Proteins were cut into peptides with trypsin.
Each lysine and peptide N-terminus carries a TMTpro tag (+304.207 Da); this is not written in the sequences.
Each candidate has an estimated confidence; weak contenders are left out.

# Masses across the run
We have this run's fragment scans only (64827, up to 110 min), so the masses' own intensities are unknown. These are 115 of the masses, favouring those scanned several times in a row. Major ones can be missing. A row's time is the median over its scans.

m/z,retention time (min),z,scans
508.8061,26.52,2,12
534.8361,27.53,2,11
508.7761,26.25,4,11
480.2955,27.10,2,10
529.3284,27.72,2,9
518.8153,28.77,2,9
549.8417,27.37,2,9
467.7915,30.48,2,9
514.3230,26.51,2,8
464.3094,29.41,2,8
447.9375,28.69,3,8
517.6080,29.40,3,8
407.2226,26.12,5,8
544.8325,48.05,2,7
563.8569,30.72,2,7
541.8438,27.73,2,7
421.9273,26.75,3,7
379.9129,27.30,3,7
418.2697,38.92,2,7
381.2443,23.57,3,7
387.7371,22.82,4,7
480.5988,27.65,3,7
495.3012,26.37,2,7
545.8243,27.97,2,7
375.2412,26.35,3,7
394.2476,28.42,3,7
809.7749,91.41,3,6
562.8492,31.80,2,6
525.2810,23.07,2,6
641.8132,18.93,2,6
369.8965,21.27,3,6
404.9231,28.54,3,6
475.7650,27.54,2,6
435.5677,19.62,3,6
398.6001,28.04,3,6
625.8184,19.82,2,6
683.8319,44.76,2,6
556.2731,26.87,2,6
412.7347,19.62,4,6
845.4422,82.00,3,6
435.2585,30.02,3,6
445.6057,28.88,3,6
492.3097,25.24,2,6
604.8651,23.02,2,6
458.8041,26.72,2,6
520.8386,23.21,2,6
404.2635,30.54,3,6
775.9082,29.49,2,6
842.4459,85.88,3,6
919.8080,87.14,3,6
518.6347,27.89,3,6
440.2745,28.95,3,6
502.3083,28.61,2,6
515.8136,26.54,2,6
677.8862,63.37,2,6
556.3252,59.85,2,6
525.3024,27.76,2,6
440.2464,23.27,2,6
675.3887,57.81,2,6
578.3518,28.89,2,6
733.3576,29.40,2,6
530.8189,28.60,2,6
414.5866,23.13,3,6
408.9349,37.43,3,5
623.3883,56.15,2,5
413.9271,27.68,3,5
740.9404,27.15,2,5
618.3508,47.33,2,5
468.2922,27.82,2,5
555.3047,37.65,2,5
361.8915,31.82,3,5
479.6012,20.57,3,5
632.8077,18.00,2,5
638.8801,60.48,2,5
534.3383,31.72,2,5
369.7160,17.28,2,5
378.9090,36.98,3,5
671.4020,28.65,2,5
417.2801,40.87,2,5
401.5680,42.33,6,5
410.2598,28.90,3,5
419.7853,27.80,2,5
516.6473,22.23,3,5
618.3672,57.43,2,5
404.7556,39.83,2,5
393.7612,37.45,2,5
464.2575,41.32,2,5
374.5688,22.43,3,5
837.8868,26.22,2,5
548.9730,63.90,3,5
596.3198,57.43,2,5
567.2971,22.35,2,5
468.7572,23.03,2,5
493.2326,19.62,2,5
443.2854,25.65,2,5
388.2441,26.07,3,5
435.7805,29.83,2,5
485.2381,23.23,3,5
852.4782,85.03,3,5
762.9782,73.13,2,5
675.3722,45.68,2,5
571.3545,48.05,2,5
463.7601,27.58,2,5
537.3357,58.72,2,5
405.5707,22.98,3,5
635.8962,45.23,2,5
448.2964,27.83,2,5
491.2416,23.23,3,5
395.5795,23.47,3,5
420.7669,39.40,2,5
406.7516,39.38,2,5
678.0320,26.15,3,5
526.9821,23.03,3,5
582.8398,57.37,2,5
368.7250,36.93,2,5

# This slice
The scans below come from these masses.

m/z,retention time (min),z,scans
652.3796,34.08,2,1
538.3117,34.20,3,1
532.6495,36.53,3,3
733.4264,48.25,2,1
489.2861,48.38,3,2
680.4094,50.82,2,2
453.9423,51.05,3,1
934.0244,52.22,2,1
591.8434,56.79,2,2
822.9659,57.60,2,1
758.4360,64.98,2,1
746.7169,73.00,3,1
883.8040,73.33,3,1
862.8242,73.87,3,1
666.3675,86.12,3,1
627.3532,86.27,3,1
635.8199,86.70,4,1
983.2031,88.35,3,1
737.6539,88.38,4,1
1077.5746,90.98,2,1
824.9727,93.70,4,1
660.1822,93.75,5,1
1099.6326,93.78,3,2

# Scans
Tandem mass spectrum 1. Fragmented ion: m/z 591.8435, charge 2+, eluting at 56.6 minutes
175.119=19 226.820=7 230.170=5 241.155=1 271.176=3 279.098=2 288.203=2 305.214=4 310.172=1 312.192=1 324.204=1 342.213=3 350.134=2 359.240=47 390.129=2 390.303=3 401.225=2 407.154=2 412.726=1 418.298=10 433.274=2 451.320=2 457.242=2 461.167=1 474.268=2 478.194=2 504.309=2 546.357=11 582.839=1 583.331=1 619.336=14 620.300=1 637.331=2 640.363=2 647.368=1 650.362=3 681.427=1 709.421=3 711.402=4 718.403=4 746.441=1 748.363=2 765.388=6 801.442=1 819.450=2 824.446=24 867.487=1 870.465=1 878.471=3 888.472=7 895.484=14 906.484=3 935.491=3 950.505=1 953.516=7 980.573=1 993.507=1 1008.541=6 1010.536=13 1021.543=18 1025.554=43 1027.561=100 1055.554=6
Matched peaks: y1 +R at 175.119, y2 +L at 288.203, y3 +A at 359.240, y4 +D at 474.268, y5 +Y at 637.331, y6 +Q at 765.388, b1 +L at 418.298, b2 +Q at 546.357, b3 +Y at 709.421, b4 +D at 824.446, b5 +A at 895.484, y2-NH3 at 271.176, y3-NH3 at 342.213, y4-NH3 at 457.242, y5-NH3 at 620.300, y6-NH3 at 748.363, a1 at 390.303, a3 at 681.427, a5 at 867.487, prec-H2O 2+ at 582.839, prec-NH3 2+ at 583.331, int YDA at 350.134, int QYD at 407.154, int QYDA at 478.194, cleaved tag at 305.214
Possible identities:
* LQYDALR | 99%

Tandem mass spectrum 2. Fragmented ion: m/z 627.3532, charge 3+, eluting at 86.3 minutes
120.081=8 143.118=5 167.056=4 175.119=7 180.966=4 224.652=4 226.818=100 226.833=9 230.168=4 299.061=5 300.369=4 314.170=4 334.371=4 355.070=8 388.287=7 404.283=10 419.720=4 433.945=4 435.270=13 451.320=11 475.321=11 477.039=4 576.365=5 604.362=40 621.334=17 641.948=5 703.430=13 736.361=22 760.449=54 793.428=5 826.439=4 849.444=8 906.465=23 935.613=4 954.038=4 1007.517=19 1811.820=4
Matched peaks: y1 +R at 175.119, y3 +FL at 435.270, y5 +AD at 621.334, y6 +N[Deamidated] at 736.361, y7 +L at 849.444, y8 +G at 906.465, y9 +T at 1007.517, b1 +V at 404.283, b2 +A at 475.321, b3 +E at 604.362, b4 +V at 703.430, b5 +G at 760.449, a3 at 576.365, imm(F) at 120.081
Possible identities:
* VAEVGITGLN[Deamidated]ADFLR | 99%

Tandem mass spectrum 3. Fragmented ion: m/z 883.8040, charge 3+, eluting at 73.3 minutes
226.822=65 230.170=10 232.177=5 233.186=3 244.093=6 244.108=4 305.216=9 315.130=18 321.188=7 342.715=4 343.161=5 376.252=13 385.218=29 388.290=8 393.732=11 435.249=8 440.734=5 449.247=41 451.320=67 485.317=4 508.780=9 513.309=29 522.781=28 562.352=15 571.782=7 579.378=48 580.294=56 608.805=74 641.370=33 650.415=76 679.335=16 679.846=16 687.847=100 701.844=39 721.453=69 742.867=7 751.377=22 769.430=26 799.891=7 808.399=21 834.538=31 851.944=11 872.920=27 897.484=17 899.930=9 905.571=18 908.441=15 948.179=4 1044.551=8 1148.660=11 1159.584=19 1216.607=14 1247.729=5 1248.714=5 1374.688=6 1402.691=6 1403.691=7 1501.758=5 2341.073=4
Matched peaks: y1 +K at 451.320, y2 +Q at 579.378, y3 +A at 650.415, y4 +A at 721.453, y5 +L at 834.538, y6 +A at 905.571, y8 +NE at 1148.660, y9 +V at 1247.729, b1 +A at 376.252, b2 +H at 513.309, b3 +Q at 641.370, b3 2+ at 321.188, b4 +Q at 769.430, b4 2+ at 385.218, b5 +Q at 897.484, b5 2+ at 449.247, b6 +F at 1044.551, b6 2+ at 522.781, b7 +D at 1159.584, b7 2+ at 580.294, b8 +G at 1216.607, b8 2+ at 608.805, b9 +W at 1402.691, b9 2+ at 701.844, b10 +V at 1501.758, b10 2+ at 751.377, b11 2+ +N at 808.399, b12 2+ +E at 872.920, b13 2+ +A at 908.441, y2-NH3 at 562.352, b5-NH3 2+ at 440.734, b7-NH3 2+ at 571.782, b10-NH3 2+ at 742.867, b11-NH3 2+ at 799.891, b13-NH3 2+ at 899.930, a2 at 485.317, a9 at 1374.688, int NE at 244.093, int GW at 244.108, int NEA at 315.130, int VNE at 343.161, cleaved tag at 305.216, b9 M+1 at 1403.691
Possible identities:
* AHQQQFDGWVNEALAAQK | 99%

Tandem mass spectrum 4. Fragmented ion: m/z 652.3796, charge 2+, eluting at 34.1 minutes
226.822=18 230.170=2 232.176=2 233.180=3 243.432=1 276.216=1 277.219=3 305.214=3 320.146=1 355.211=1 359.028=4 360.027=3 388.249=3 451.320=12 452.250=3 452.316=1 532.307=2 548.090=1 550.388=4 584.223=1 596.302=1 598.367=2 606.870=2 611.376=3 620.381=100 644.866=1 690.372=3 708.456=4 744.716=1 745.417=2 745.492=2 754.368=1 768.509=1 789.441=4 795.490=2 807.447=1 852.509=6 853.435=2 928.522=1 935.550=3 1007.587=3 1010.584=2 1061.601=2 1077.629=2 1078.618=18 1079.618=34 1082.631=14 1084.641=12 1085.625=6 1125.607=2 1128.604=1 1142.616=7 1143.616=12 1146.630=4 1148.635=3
Matched peaks: y1 +K at 451.320, y2 +V at 550.388, y4 +GT at 708.456, y5 +S at 795.490, y6 +G at 852.509, b1 +M[Oxidation] at 452.250, b3 +GS at 596.302, b5 +GT at 754.368, b6 +V at 853.435, b3-CH4SO at 532.307, b5-CH4SO at 690.372, b6-CH4SO at 789.441, prec-CH4SO 2+ at 620.381, cleaved tag at 305.214
Possible identities:
* M[Oxidation]GSGTVK | 90%

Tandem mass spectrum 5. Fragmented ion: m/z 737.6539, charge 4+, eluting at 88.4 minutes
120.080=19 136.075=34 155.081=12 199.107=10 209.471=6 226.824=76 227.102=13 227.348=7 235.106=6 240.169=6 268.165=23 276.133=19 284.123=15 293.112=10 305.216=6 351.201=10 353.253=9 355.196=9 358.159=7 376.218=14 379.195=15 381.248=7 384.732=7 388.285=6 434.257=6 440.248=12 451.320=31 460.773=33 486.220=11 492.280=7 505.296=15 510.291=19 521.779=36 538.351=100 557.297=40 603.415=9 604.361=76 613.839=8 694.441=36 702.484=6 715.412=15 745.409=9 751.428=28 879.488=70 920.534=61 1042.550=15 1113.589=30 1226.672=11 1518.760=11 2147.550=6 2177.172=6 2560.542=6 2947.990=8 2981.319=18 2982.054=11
Matched peaks: y1 +K at 451.320, y2 +S at 538.351, y4 +GV at 694.441, y6 +PE at 920.534, y6 2+ at 460.773, y11 2+ at 715.412, b1 +E at 434.257, b2 +A at 505.296, b3 +V at 604.361, b4 +F at 751.428, b5 +Q at 879.488, b6 +Y at 1042.550, b7 +A at 1113.589, b8 +L at 1226.672, int PG at 155.081, int EP-CO at 199.107, int EP at 227.102, int YA at 235.106, int PGL at 268.165, int FQ at 276.133, int EPG at 284.123, int YE at 293.112, int PGLL at 381.248, int PGLLE at 510.291, imm(F) at 120.080, imm(Y) at 136.075, cleaved tag at 305.216
Possible identities:
* EAVFQYALYEPGLLEPEGVSK | 99%

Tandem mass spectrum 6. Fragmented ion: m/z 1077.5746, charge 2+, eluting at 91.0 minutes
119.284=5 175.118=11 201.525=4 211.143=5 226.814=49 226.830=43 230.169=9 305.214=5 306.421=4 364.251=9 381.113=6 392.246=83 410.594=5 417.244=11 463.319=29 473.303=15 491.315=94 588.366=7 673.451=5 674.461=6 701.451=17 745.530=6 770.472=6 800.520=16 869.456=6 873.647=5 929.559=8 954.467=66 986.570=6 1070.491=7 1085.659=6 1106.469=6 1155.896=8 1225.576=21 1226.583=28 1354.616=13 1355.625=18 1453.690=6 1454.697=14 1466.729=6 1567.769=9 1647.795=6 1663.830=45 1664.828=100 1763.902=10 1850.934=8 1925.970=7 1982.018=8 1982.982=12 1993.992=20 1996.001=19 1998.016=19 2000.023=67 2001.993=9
Matched peaks: y1 +R at 175.118, y3 +LE at 417.244, y7 at 954.467, y10 +GVD at 1225.576, y11 +E at 1354.616, y12 +V at 1453.690, y14 +PL at 1663.830, b1 +S at 392.246, b2 +V at 491.315, b3 +P at 588.366, b4 +L at 701.451, b5 +V at 800.520, b6 +E at 929.559, b7 +G at 986.570, b8 +V at 1085.659, b2-H2O at 473.303, a1 at 364.251, a2 at 463.319, a4 at 673.451, int PL at 211.143, cleaved tag at 305.214, y10 M+1 at 1226.583, y11 M+1 at 1355.625
Possible identities:
* SVPLVEGVDFFNELER | 99%

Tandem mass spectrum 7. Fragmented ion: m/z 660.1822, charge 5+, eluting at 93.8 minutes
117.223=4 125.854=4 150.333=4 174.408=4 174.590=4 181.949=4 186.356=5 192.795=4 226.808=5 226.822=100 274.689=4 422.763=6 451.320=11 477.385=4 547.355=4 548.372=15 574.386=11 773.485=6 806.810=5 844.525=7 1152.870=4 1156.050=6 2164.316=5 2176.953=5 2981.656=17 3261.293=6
Matched peaks: y1 +K at 451.320, y2 +P at 548.372, y2 2+ at 274.689, b3 +VGI at 574.386, b5 +AQ at 773.485, b6 +A at 844.525
Possible identities:
* VGIAQAIVSDPEVLILDEPTVGLDPK | 60%
* other | 40%

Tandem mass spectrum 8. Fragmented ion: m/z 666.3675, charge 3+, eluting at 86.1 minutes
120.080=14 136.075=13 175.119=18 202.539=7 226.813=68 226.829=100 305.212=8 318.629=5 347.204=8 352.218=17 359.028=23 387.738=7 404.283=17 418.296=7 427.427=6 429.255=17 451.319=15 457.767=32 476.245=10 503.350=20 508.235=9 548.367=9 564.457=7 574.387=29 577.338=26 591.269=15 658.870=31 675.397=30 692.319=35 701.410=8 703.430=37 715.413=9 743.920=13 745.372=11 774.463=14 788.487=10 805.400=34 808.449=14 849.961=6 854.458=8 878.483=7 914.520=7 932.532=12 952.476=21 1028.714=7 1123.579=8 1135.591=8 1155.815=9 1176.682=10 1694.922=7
Matched peaks: y1 +R at 175.119, y3 +TA at 347.204, y4 +E at 476.245, y5 +D at 591.269, y6 +T at 692.319, y7 +L at 805.400, y8 +F at 952.476, b1 +V at 404.283, b2 +V at 503.350, b3 +A at 574.387, b4 +E at 703.430, b5 +A at 774.463, b7 +TG at 932.532, b7-H2O at 914.520, imm(F) at 120.080, cleaved tag at 305.212
Possible identities:
* VVAEATGLFLTDETAR | 50%
* VVAEATGIFLTDETAR | 50%
These differ only by I and L, which have the same mass.

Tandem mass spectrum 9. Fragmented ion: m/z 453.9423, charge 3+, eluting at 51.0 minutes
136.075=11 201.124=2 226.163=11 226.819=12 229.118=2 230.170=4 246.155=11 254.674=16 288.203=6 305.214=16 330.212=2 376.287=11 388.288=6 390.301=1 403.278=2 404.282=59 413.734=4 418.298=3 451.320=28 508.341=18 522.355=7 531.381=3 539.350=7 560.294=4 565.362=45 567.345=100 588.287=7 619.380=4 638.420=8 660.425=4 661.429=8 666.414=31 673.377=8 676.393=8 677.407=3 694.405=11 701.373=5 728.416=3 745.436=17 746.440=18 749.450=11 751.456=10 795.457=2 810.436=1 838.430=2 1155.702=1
Matched peaks: y1 +K at 451.320, y1 2+ at 226.163, y2 +G at 508.341, y2 2+ at 254.674, y3 +G at 565.362, y4 +E at 694.405, b1 +V at 404.282, b2 +Y at 567.345, b3 +V at 666.414, b4 +E at 795.457, y4-H2O at 676.393, a1 at 376.287, a2 at 539.350, a3 at 638.420, int VE-CO at 201.124, int VE at 229.118, imm(Y) at 136.075, cleaved tag at 305.214
Possible identities:
* VYVEGGK | 99%

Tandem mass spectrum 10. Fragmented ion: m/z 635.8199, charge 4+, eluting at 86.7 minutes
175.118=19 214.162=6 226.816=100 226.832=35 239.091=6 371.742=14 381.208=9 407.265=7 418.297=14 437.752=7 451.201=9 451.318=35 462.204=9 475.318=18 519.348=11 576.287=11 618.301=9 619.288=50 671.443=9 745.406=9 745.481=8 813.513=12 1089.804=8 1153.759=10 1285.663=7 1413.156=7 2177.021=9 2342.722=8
Matched peaks: none made
Possible identities: unassigned

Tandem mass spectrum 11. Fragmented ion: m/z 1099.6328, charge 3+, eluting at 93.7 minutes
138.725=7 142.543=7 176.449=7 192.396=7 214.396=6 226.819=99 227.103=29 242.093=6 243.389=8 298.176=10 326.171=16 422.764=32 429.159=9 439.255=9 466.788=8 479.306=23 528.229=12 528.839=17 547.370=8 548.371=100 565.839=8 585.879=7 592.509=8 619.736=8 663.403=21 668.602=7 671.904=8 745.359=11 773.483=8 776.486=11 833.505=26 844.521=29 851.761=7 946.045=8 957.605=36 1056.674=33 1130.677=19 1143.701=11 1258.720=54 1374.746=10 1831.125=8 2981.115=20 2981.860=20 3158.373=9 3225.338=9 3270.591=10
Matched peaks: y2 +PK at 548.371, y3 +D at 663.403, y4 +L at 776.486, y5 +G at 833.505, y6 2+ +V at 466.788, y8 +PT at 1130.677, y8 2+ at 565.839, y10 +DE at 1374.746, b5 at 773.483, b6 +A at 844.521, b7 +I at 957.605, b8 +V at 1056.674, b9 +S at 1143.701, b10 +D at 1258.720, int PE at 227.103, int PTV at 298.176, int PEV at 326.171, int SDPE at 429.159, int PEVL at 439.255
Possible identities:
* VGIAQAIVSDPEVLILDEPTVGLDPK | 99%

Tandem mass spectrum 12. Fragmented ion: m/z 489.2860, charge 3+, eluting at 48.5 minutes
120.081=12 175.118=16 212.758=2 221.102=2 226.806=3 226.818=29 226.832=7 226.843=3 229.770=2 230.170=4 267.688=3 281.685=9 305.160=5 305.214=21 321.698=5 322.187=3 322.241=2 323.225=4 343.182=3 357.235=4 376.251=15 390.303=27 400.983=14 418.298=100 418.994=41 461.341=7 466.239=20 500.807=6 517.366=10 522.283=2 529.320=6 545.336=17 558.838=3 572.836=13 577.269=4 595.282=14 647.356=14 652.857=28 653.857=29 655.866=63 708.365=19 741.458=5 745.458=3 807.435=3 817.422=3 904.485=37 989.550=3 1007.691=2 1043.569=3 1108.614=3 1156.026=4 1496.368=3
Matched peaks: y1 +R at 175.118, y2 +F at 322.187, y4 +GS at 466.239, y5 +E at 595.282, y6 +L at 708.365, y7 +V at 807.435, y8 +P at 904.485, b2 2+ +TR at 281.685, b6 2+ at 500.807, b7 2+ +G at 529.320, b8 2+ +S at 572.836, y2-NH3 at 305.160, y5-H2O at 577.269, y9-NH3 at 1043.569, y9-NH3 2+ at 522.283, b2-NH3 at 545.336, b3-NH3 2+ at 321.698, b4-NH3 at 741.458, imm(F) at 120.081, cleaved tag at 305.214
Possible identities:
* TRPVLEGSFR | 99%

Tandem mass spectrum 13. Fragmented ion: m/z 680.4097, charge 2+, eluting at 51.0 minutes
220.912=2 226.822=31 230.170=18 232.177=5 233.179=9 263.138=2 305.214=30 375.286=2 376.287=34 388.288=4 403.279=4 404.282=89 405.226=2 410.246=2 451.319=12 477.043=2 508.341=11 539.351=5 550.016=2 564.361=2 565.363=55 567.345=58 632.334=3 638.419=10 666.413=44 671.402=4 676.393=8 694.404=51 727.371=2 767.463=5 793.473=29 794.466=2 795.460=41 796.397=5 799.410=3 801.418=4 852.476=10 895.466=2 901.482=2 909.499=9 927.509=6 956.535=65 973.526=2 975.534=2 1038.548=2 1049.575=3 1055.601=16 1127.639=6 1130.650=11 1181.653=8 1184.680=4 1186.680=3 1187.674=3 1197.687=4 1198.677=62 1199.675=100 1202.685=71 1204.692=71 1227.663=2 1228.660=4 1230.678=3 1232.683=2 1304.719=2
Same neutral mass as scan 9, in a different charge state and at about the same time. Recurring here: that scan's b1, b2, b3, b4, y1, y2, y3 and y4.
Matched peaks: y1 +K at 451.319, y2 +G at 508.341, y3 +G at 565.363, y4 +E at 694.404, y5 +V at 793.473, y6 +Y at 956.535, b1 +V at 404.282, b2 +Y at 567.345, b3 +V at 666.413, b4 +E at 795.460, b5 +G at 852.476, b6 +G at 909.499, y4-H2O at 676.393, a1 at 376.287, a2 at 539.351, a3 at 638.419, a4 at 767.463, prec-H2O 2+ at 671.402, int YV at 263.138, cleaved tag at 305.214
Possible identities:
* VYVEGGK | 99%

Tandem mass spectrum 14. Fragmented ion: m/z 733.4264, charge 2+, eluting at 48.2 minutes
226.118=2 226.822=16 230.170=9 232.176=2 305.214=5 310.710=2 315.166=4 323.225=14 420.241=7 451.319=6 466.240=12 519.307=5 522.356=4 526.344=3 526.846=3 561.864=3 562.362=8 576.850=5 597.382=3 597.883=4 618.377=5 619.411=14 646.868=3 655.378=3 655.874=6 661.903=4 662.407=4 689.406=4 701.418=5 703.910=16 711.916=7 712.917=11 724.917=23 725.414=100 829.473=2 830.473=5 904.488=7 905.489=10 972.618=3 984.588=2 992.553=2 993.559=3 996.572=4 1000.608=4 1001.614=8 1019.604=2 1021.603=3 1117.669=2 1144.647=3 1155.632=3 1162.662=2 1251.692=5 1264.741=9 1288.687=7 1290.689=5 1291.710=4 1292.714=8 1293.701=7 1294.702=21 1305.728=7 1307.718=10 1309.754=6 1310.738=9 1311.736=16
Matched peaks: y4 at 466.240, y8 at 904.488, b2 +TR at 562.362, b6 at 1000.608, a6 at 972.618, prec-NH3 2+ at 724.917, cleaved tag at 305.214
Possible identities:
* TRPVLEGSFR | 90%

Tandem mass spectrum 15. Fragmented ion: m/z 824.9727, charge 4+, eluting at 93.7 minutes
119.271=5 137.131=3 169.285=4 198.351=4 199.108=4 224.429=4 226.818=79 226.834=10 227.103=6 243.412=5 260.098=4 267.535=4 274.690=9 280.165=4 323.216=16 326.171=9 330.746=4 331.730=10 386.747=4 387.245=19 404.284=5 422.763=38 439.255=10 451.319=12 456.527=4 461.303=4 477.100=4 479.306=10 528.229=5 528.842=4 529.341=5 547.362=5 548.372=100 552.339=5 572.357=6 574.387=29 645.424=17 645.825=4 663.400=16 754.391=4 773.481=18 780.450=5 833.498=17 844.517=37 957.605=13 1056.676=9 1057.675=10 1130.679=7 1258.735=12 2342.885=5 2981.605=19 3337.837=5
Same neutral mass as scan 11, at another charge and at about the same time. Shared peaks include scan 11's b6, b7, b8, b10, y2, y3, y5 and y8.
Matched peaks: y1 +K at 451.319, y2 +P at 548.372, y2 2+ at 274.690, y3 +D at 663.400, y5 +GL at 833.498, y8 +PTV at 1130.679, b1 +V at 404.284, b2 +G at 461.303, b3 +I at 574.387, b4 +A at 645.424, b5 +Q at 773.481, b6 +A at 844.517, b7 +I at 957.605, b8 +V at 1056.676, b10 +SD at 1258.735, int PT at 199.108, int PE at 227.103, int PEV at 326.171, int PEVL at 439.255, int PEVLI at 552.339, b8 M+1 at 1057.675
Possible identities:
* VGIAQAIVSDPEVLILDEPTVGLDPK | 99%

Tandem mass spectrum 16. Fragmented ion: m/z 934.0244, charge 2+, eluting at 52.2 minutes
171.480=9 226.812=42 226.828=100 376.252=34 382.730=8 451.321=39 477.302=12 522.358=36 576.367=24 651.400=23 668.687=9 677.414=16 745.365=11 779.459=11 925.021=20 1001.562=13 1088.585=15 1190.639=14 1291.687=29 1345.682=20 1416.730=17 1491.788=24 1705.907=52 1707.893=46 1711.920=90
Matched peaks: y1 +K at 451.321, y2 +A at 522.358, y3 +E at 651.400, y4 +Q at 779.459, y9 at 1190.639, y10 +T at 1291.687, y12 +TV at 1491.788, b1 +A at 376.252, b2 +T at 477.302, b3 +V at 576.367, b4 +T at 677.414, b8 at 1001.562, b9 +S at 1088.585, b11 +QE at 1345.682, b12 +A at 1416.730, prec-H2O 2+ at 925.021
Possible identities:
* ATVTGD[Dehydrated]GLSQEAK | 80%
* other | 20%

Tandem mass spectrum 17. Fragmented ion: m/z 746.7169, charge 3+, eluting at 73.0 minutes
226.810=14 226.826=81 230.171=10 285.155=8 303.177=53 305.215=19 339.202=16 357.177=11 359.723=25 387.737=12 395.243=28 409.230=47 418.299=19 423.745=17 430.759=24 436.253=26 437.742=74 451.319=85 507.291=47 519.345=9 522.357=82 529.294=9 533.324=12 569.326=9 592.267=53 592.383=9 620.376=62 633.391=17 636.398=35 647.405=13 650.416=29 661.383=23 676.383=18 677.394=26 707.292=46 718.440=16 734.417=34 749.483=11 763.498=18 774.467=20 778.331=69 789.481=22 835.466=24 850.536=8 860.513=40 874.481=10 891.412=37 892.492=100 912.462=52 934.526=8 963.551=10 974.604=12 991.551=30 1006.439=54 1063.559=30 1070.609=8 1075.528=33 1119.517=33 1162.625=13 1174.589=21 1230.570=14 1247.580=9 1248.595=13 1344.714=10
Matched peaks: y3 +GAR at 303.177, y6 +SSD at 592.267, y7 +D at 707.292, y8 +A at 778.331, y9 +I at 891.412, y10 +D at 1006.439, y11 +L at 1119.517, y12 +Q at 1247.580, b1 +M at 436.253, b2 +A at 507.291, b3 +L at 620.376, b4 +G at 677.394, b5 +G at 734.417, b6 +T at 835.466, b7 +G at 892.492, b8 +V at 991.551, b7-H2O at 874.481, a3 at 592.383, int GVQ at 285.155, int QLD at 357.177, cleaved tag at 305.215
Possible identities:
* MALGGTGVQLDIADSSDGAR | 99%

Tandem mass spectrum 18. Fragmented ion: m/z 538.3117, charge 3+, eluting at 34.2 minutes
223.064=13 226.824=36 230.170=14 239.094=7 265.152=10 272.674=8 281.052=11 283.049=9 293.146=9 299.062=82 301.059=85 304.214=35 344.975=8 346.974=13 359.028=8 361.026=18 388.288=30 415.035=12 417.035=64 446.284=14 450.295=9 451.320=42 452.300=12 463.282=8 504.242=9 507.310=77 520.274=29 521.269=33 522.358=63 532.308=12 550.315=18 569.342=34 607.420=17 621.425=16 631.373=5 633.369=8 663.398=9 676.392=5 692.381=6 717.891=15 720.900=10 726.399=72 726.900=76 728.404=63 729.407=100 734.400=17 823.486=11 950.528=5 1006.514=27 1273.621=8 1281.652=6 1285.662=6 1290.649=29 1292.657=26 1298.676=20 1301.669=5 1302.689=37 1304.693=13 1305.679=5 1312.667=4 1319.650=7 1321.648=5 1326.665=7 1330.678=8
Matched peaks: none made
Possible identities: unknown

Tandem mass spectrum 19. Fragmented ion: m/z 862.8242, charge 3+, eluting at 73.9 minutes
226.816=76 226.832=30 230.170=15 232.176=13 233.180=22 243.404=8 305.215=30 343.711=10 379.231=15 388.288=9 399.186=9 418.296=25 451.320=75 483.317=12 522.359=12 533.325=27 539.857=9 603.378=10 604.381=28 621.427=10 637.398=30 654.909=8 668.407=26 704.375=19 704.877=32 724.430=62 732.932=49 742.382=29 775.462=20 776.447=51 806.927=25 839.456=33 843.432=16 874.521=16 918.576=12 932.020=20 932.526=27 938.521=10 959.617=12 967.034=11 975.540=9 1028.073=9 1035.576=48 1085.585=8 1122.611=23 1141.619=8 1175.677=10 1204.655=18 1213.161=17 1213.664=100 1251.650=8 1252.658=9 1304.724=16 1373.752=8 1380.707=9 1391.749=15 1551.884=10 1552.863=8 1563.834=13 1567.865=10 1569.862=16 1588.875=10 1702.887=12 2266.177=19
Matched peaks: y1 +K at 451.320, y2 +W at 637.398, y3 +S at 724.430, y4 +D at 839.456, y5 +V at 938.521, y6 +P at 1035.576, y7 +S at 1122.611, y8 +E at 1251.650, b1 +I at 418.296, b2 +D at 533.325, b3 2+ +K at 483.317, b4 2+ +L at 539.857, b5 2+ +E at 604.381, b6 2+ +Q at 668.407, b7 2+ +E at 732.932, b8 +S at 1551.884, b8 2+ at 776.447, b11 2+ +PVD at 932.020, b12 2+ +S at 975.540, int SPVD at 399.186, cleaved tag at 305.215, b11 2+ M+1 at 932.526, y8 M+1 at 1252.658
Possible identities:
* IDKLEQESPVDSWK | 99%

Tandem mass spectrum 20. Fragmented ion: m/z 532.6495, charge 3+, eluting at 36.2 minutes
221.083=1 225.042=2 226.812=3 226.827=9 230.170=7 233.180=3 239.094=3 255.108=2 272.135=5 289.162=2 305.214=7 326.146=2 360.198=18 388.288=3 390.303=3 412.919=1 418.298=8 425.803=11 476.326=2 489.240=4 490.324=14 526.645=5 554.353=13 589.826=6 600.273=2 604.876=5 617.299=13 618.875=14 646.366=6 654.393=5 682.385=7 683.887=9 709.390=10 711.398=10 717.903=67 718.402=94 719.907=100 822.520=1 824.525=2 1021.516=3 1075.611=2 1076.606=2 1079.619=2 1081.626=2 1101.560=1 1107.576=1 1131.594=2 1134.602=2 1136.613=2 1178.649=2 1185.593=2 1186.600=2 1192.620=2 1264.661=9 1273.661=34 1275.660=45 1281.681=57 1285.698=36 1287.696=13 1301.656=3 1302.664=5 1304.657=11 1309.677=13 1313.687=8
Matched peaks: y2 +NR at 289.162, y3 +A at 360.198, y4 +E at 489.240, y5 +Q at 617.299, y7 +KE at 1178.649, y7 2+ at 589.826, b1 +L at 418.298, b2 2+ +K at 425.803, b3 2+ +E at 490.324, b4 2+ +Q at 554.353, b5 2+ +E at 618.875, b6 2+ +A at 654.393, y2-NH3 at 272.135, y5-NH3 at 600.273, a1 at 390.303, prec-H2O 3+ at 526.645, cleaved tag at 305.214
Possible identities:
* LKEQEANR | 99%

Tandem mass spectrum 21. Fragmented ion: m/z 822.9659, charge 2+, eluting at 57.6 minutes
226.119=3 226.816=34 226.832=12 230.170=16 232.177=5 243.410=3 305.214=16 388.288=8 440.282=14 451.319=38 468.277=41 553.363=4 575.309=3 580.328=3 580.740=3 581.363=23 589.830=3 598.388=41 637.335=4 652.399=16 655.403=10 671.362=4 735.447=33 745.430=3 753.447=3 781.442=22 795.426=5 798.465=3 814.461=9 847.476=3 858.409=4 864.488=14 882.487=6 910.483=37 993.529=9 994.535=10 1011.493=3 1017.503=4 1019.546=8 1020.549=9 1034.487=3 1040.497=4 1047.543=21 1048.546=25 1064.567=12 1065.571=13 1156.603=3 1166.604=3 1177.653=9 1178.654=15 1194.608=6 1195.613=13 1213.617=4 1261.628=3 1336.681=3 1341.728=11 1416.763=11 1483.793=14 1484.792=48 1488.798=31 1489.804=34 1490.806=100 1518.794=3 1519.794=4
Matched peaks: y1 +K at 451.319, y2 +F at 598.388, y3 +H at 735.447, y4 +E at 864.488, y5 +E at 993.529, y6 +A at 1064.567, y7 +L at 1177.653, b1 +Y at 468.277, b2 +L at 581.363, b3 +A at 652.399, b4 +E at 781.442, b5 +E at 910.483, b6 +H at 1047.543, b7 +F at 1194.608, y7-H2O 2+ at 580.328, a1 at 440.282, a2 at 553.363, a4 at 753.447, a5 at 882.487, a6 at 1019.546, cleaved tag at 305.214, y5 M+1 at 994.535, a6 M+1 at 1020.549, b6 M+1 at 1048.546, y6 M+1 at 1065.571
Possible identities:
* YLAEEHFK | 99%

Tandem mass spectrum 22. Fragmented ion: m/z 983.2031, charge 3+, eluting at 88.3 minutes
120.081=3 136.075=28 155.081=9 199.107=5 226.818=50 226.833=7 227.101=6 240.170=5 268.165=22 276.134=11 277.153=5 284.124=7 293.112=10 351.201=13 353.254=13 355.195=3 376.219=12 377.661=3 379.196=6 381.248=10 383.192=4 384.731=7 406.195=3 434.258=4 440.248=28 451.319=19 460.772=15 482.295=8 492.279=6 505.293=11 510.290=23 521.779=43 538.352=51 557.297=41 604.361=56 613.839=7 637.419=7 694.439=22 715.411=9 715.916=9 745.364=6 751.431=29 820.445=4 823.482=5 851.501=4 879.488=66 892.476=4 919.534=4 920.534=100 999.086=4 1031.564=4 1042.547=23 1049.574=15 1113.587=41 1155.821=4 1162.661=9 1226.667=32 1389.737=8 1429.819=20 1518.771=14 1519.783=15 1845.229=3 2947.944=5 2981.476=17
Same neutral mass as scan 5, at another charge and at about the same time. Shared peaks include scan 5's b7, b8, y1, y2, y4, y6, y6 2+ and y11 2+.
Matched peaks: y1 +K at 451.319, y2 +S at 538.352, y3 +V at 637.419, y4 +G at 694.439, y5 +E at 823.482, y6 +P at 920.534, y6 2+ at 460.772, y7 +E at 1049.574, y8 +L at 1162.661, y11 +PGL at 1429.819, y11 2+ at 715.411, b1 +E at 434.258, b2 +A at 505.293, b3 +V at 604.361, b4 +F at 751.431, b5 +Q at 879.488, b6 +Y at 1042.547, b7 +A at 1113.587, b8 +L at 1226.667, b9 +Y at 1389.737, b10 +E at 1518.771, y7-H2O at 1031.564, int PG at 155.081, int EP-CO at 199.107, int EP at 227.101, int PGL at 268.165, int FQ at 276.134, int LY at 277.153, int EPG at 284.124, int YE at 293.112, int PGLL at 381.248, int PEGV at 383.192, int LYE at 406.195, int PGLLE at 510.290, imm(F) at 120.081, imm(Y) at 136.075, y11 2+ M+1 at 715.916, b10 M+1 at 1519.783
Possible identities:
* EAVFQYALYEPGLLEPEGVSK | 99%

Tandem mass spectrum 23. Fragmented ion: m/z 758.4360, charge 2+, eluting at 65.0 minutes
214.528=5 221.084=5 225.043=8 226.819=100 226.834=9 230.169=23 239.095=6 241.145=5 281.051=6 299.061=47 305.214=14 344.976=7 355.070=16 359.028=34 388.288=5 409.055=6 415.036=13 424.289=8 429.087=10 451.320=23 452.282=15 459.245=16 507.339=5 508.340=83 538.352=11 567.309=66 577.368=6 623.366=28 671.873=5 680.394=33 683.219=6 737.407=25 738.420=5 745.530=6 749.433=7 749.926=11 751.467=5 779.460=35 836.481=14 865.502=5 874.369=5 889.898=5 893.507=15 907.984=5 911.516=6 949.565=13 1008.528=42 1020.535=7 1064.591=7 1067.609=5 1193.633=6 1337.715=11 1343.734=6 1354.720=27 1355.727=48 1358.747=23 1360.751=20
Matched peaks: y1 +K at 451.320, y2 +G at 508.340, y3 +N[Deamidated] at 623.366, y4 +N at 737.407, y5 +V at 836.481, y6 +I at 949.565, y7 +D at 1064.591, b1 +F at 452.282, b2 +D at 567.309, b3 +I at 680.394, b4 +V at 779.460, b5 +N at 893.507, b6 +N[Deamidated] at 1008.528, a1 at 424.289, a4 at 751.467, prec-H2O 2+ at 749.433, prec-NH3 2+ at 749.926, cleaved tag at 305.214
Possible identities:
* FDIVNN[Deamidated]GK | 99%

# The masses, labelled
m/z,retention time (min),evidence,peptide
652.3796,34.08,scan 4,M[Oxidation]GSGTVK
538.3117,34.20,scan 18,unknown
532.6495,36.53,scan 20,LKEQEANR
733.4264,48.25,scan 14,TRPVLEGSFR
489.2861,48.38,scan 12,TRPVLEGSFR
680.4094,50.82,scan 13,VYVEGGK
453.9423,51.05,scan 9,VYVEGGK
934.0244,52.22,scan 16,ATVTGD[Dehydrated]GLSQEAK (uncertain)
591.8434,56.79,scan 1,LQYDALR
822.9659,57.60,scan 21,YLAEEHFK
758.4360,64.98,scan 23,FDIVNN[Deamidated]GK
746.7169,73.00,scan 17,MALGGTGVQLDIADSSDGAR
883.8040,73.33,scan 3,AHQQQFDGWVNEALAAQK
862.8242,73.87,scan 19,IDKLEQESPVDSWK
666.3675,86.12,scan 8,VVAEATGLFLTDETAR (I or L uncertain)
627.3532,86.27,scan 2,VAEVGITGLN[Deamidated]ADFLR
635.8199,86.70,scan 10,unknown
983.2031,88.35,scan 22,EAVFQYALYEPGLLEPEGVSK
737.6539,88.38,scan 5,EAVFQYALYEPGLLEPEGVSK
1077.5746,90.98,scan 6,SVPLVEGVDFFNELER
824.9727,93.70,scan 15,VGIAQAIVSDPEVLILDEPTVGLDPK
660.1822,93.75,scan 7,VGIAQAIVSDPEVLILDEPTVGLDPK (uncertain)
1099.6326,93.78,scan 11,VGIAQAIVSDPEVLILDEPTVGLDPK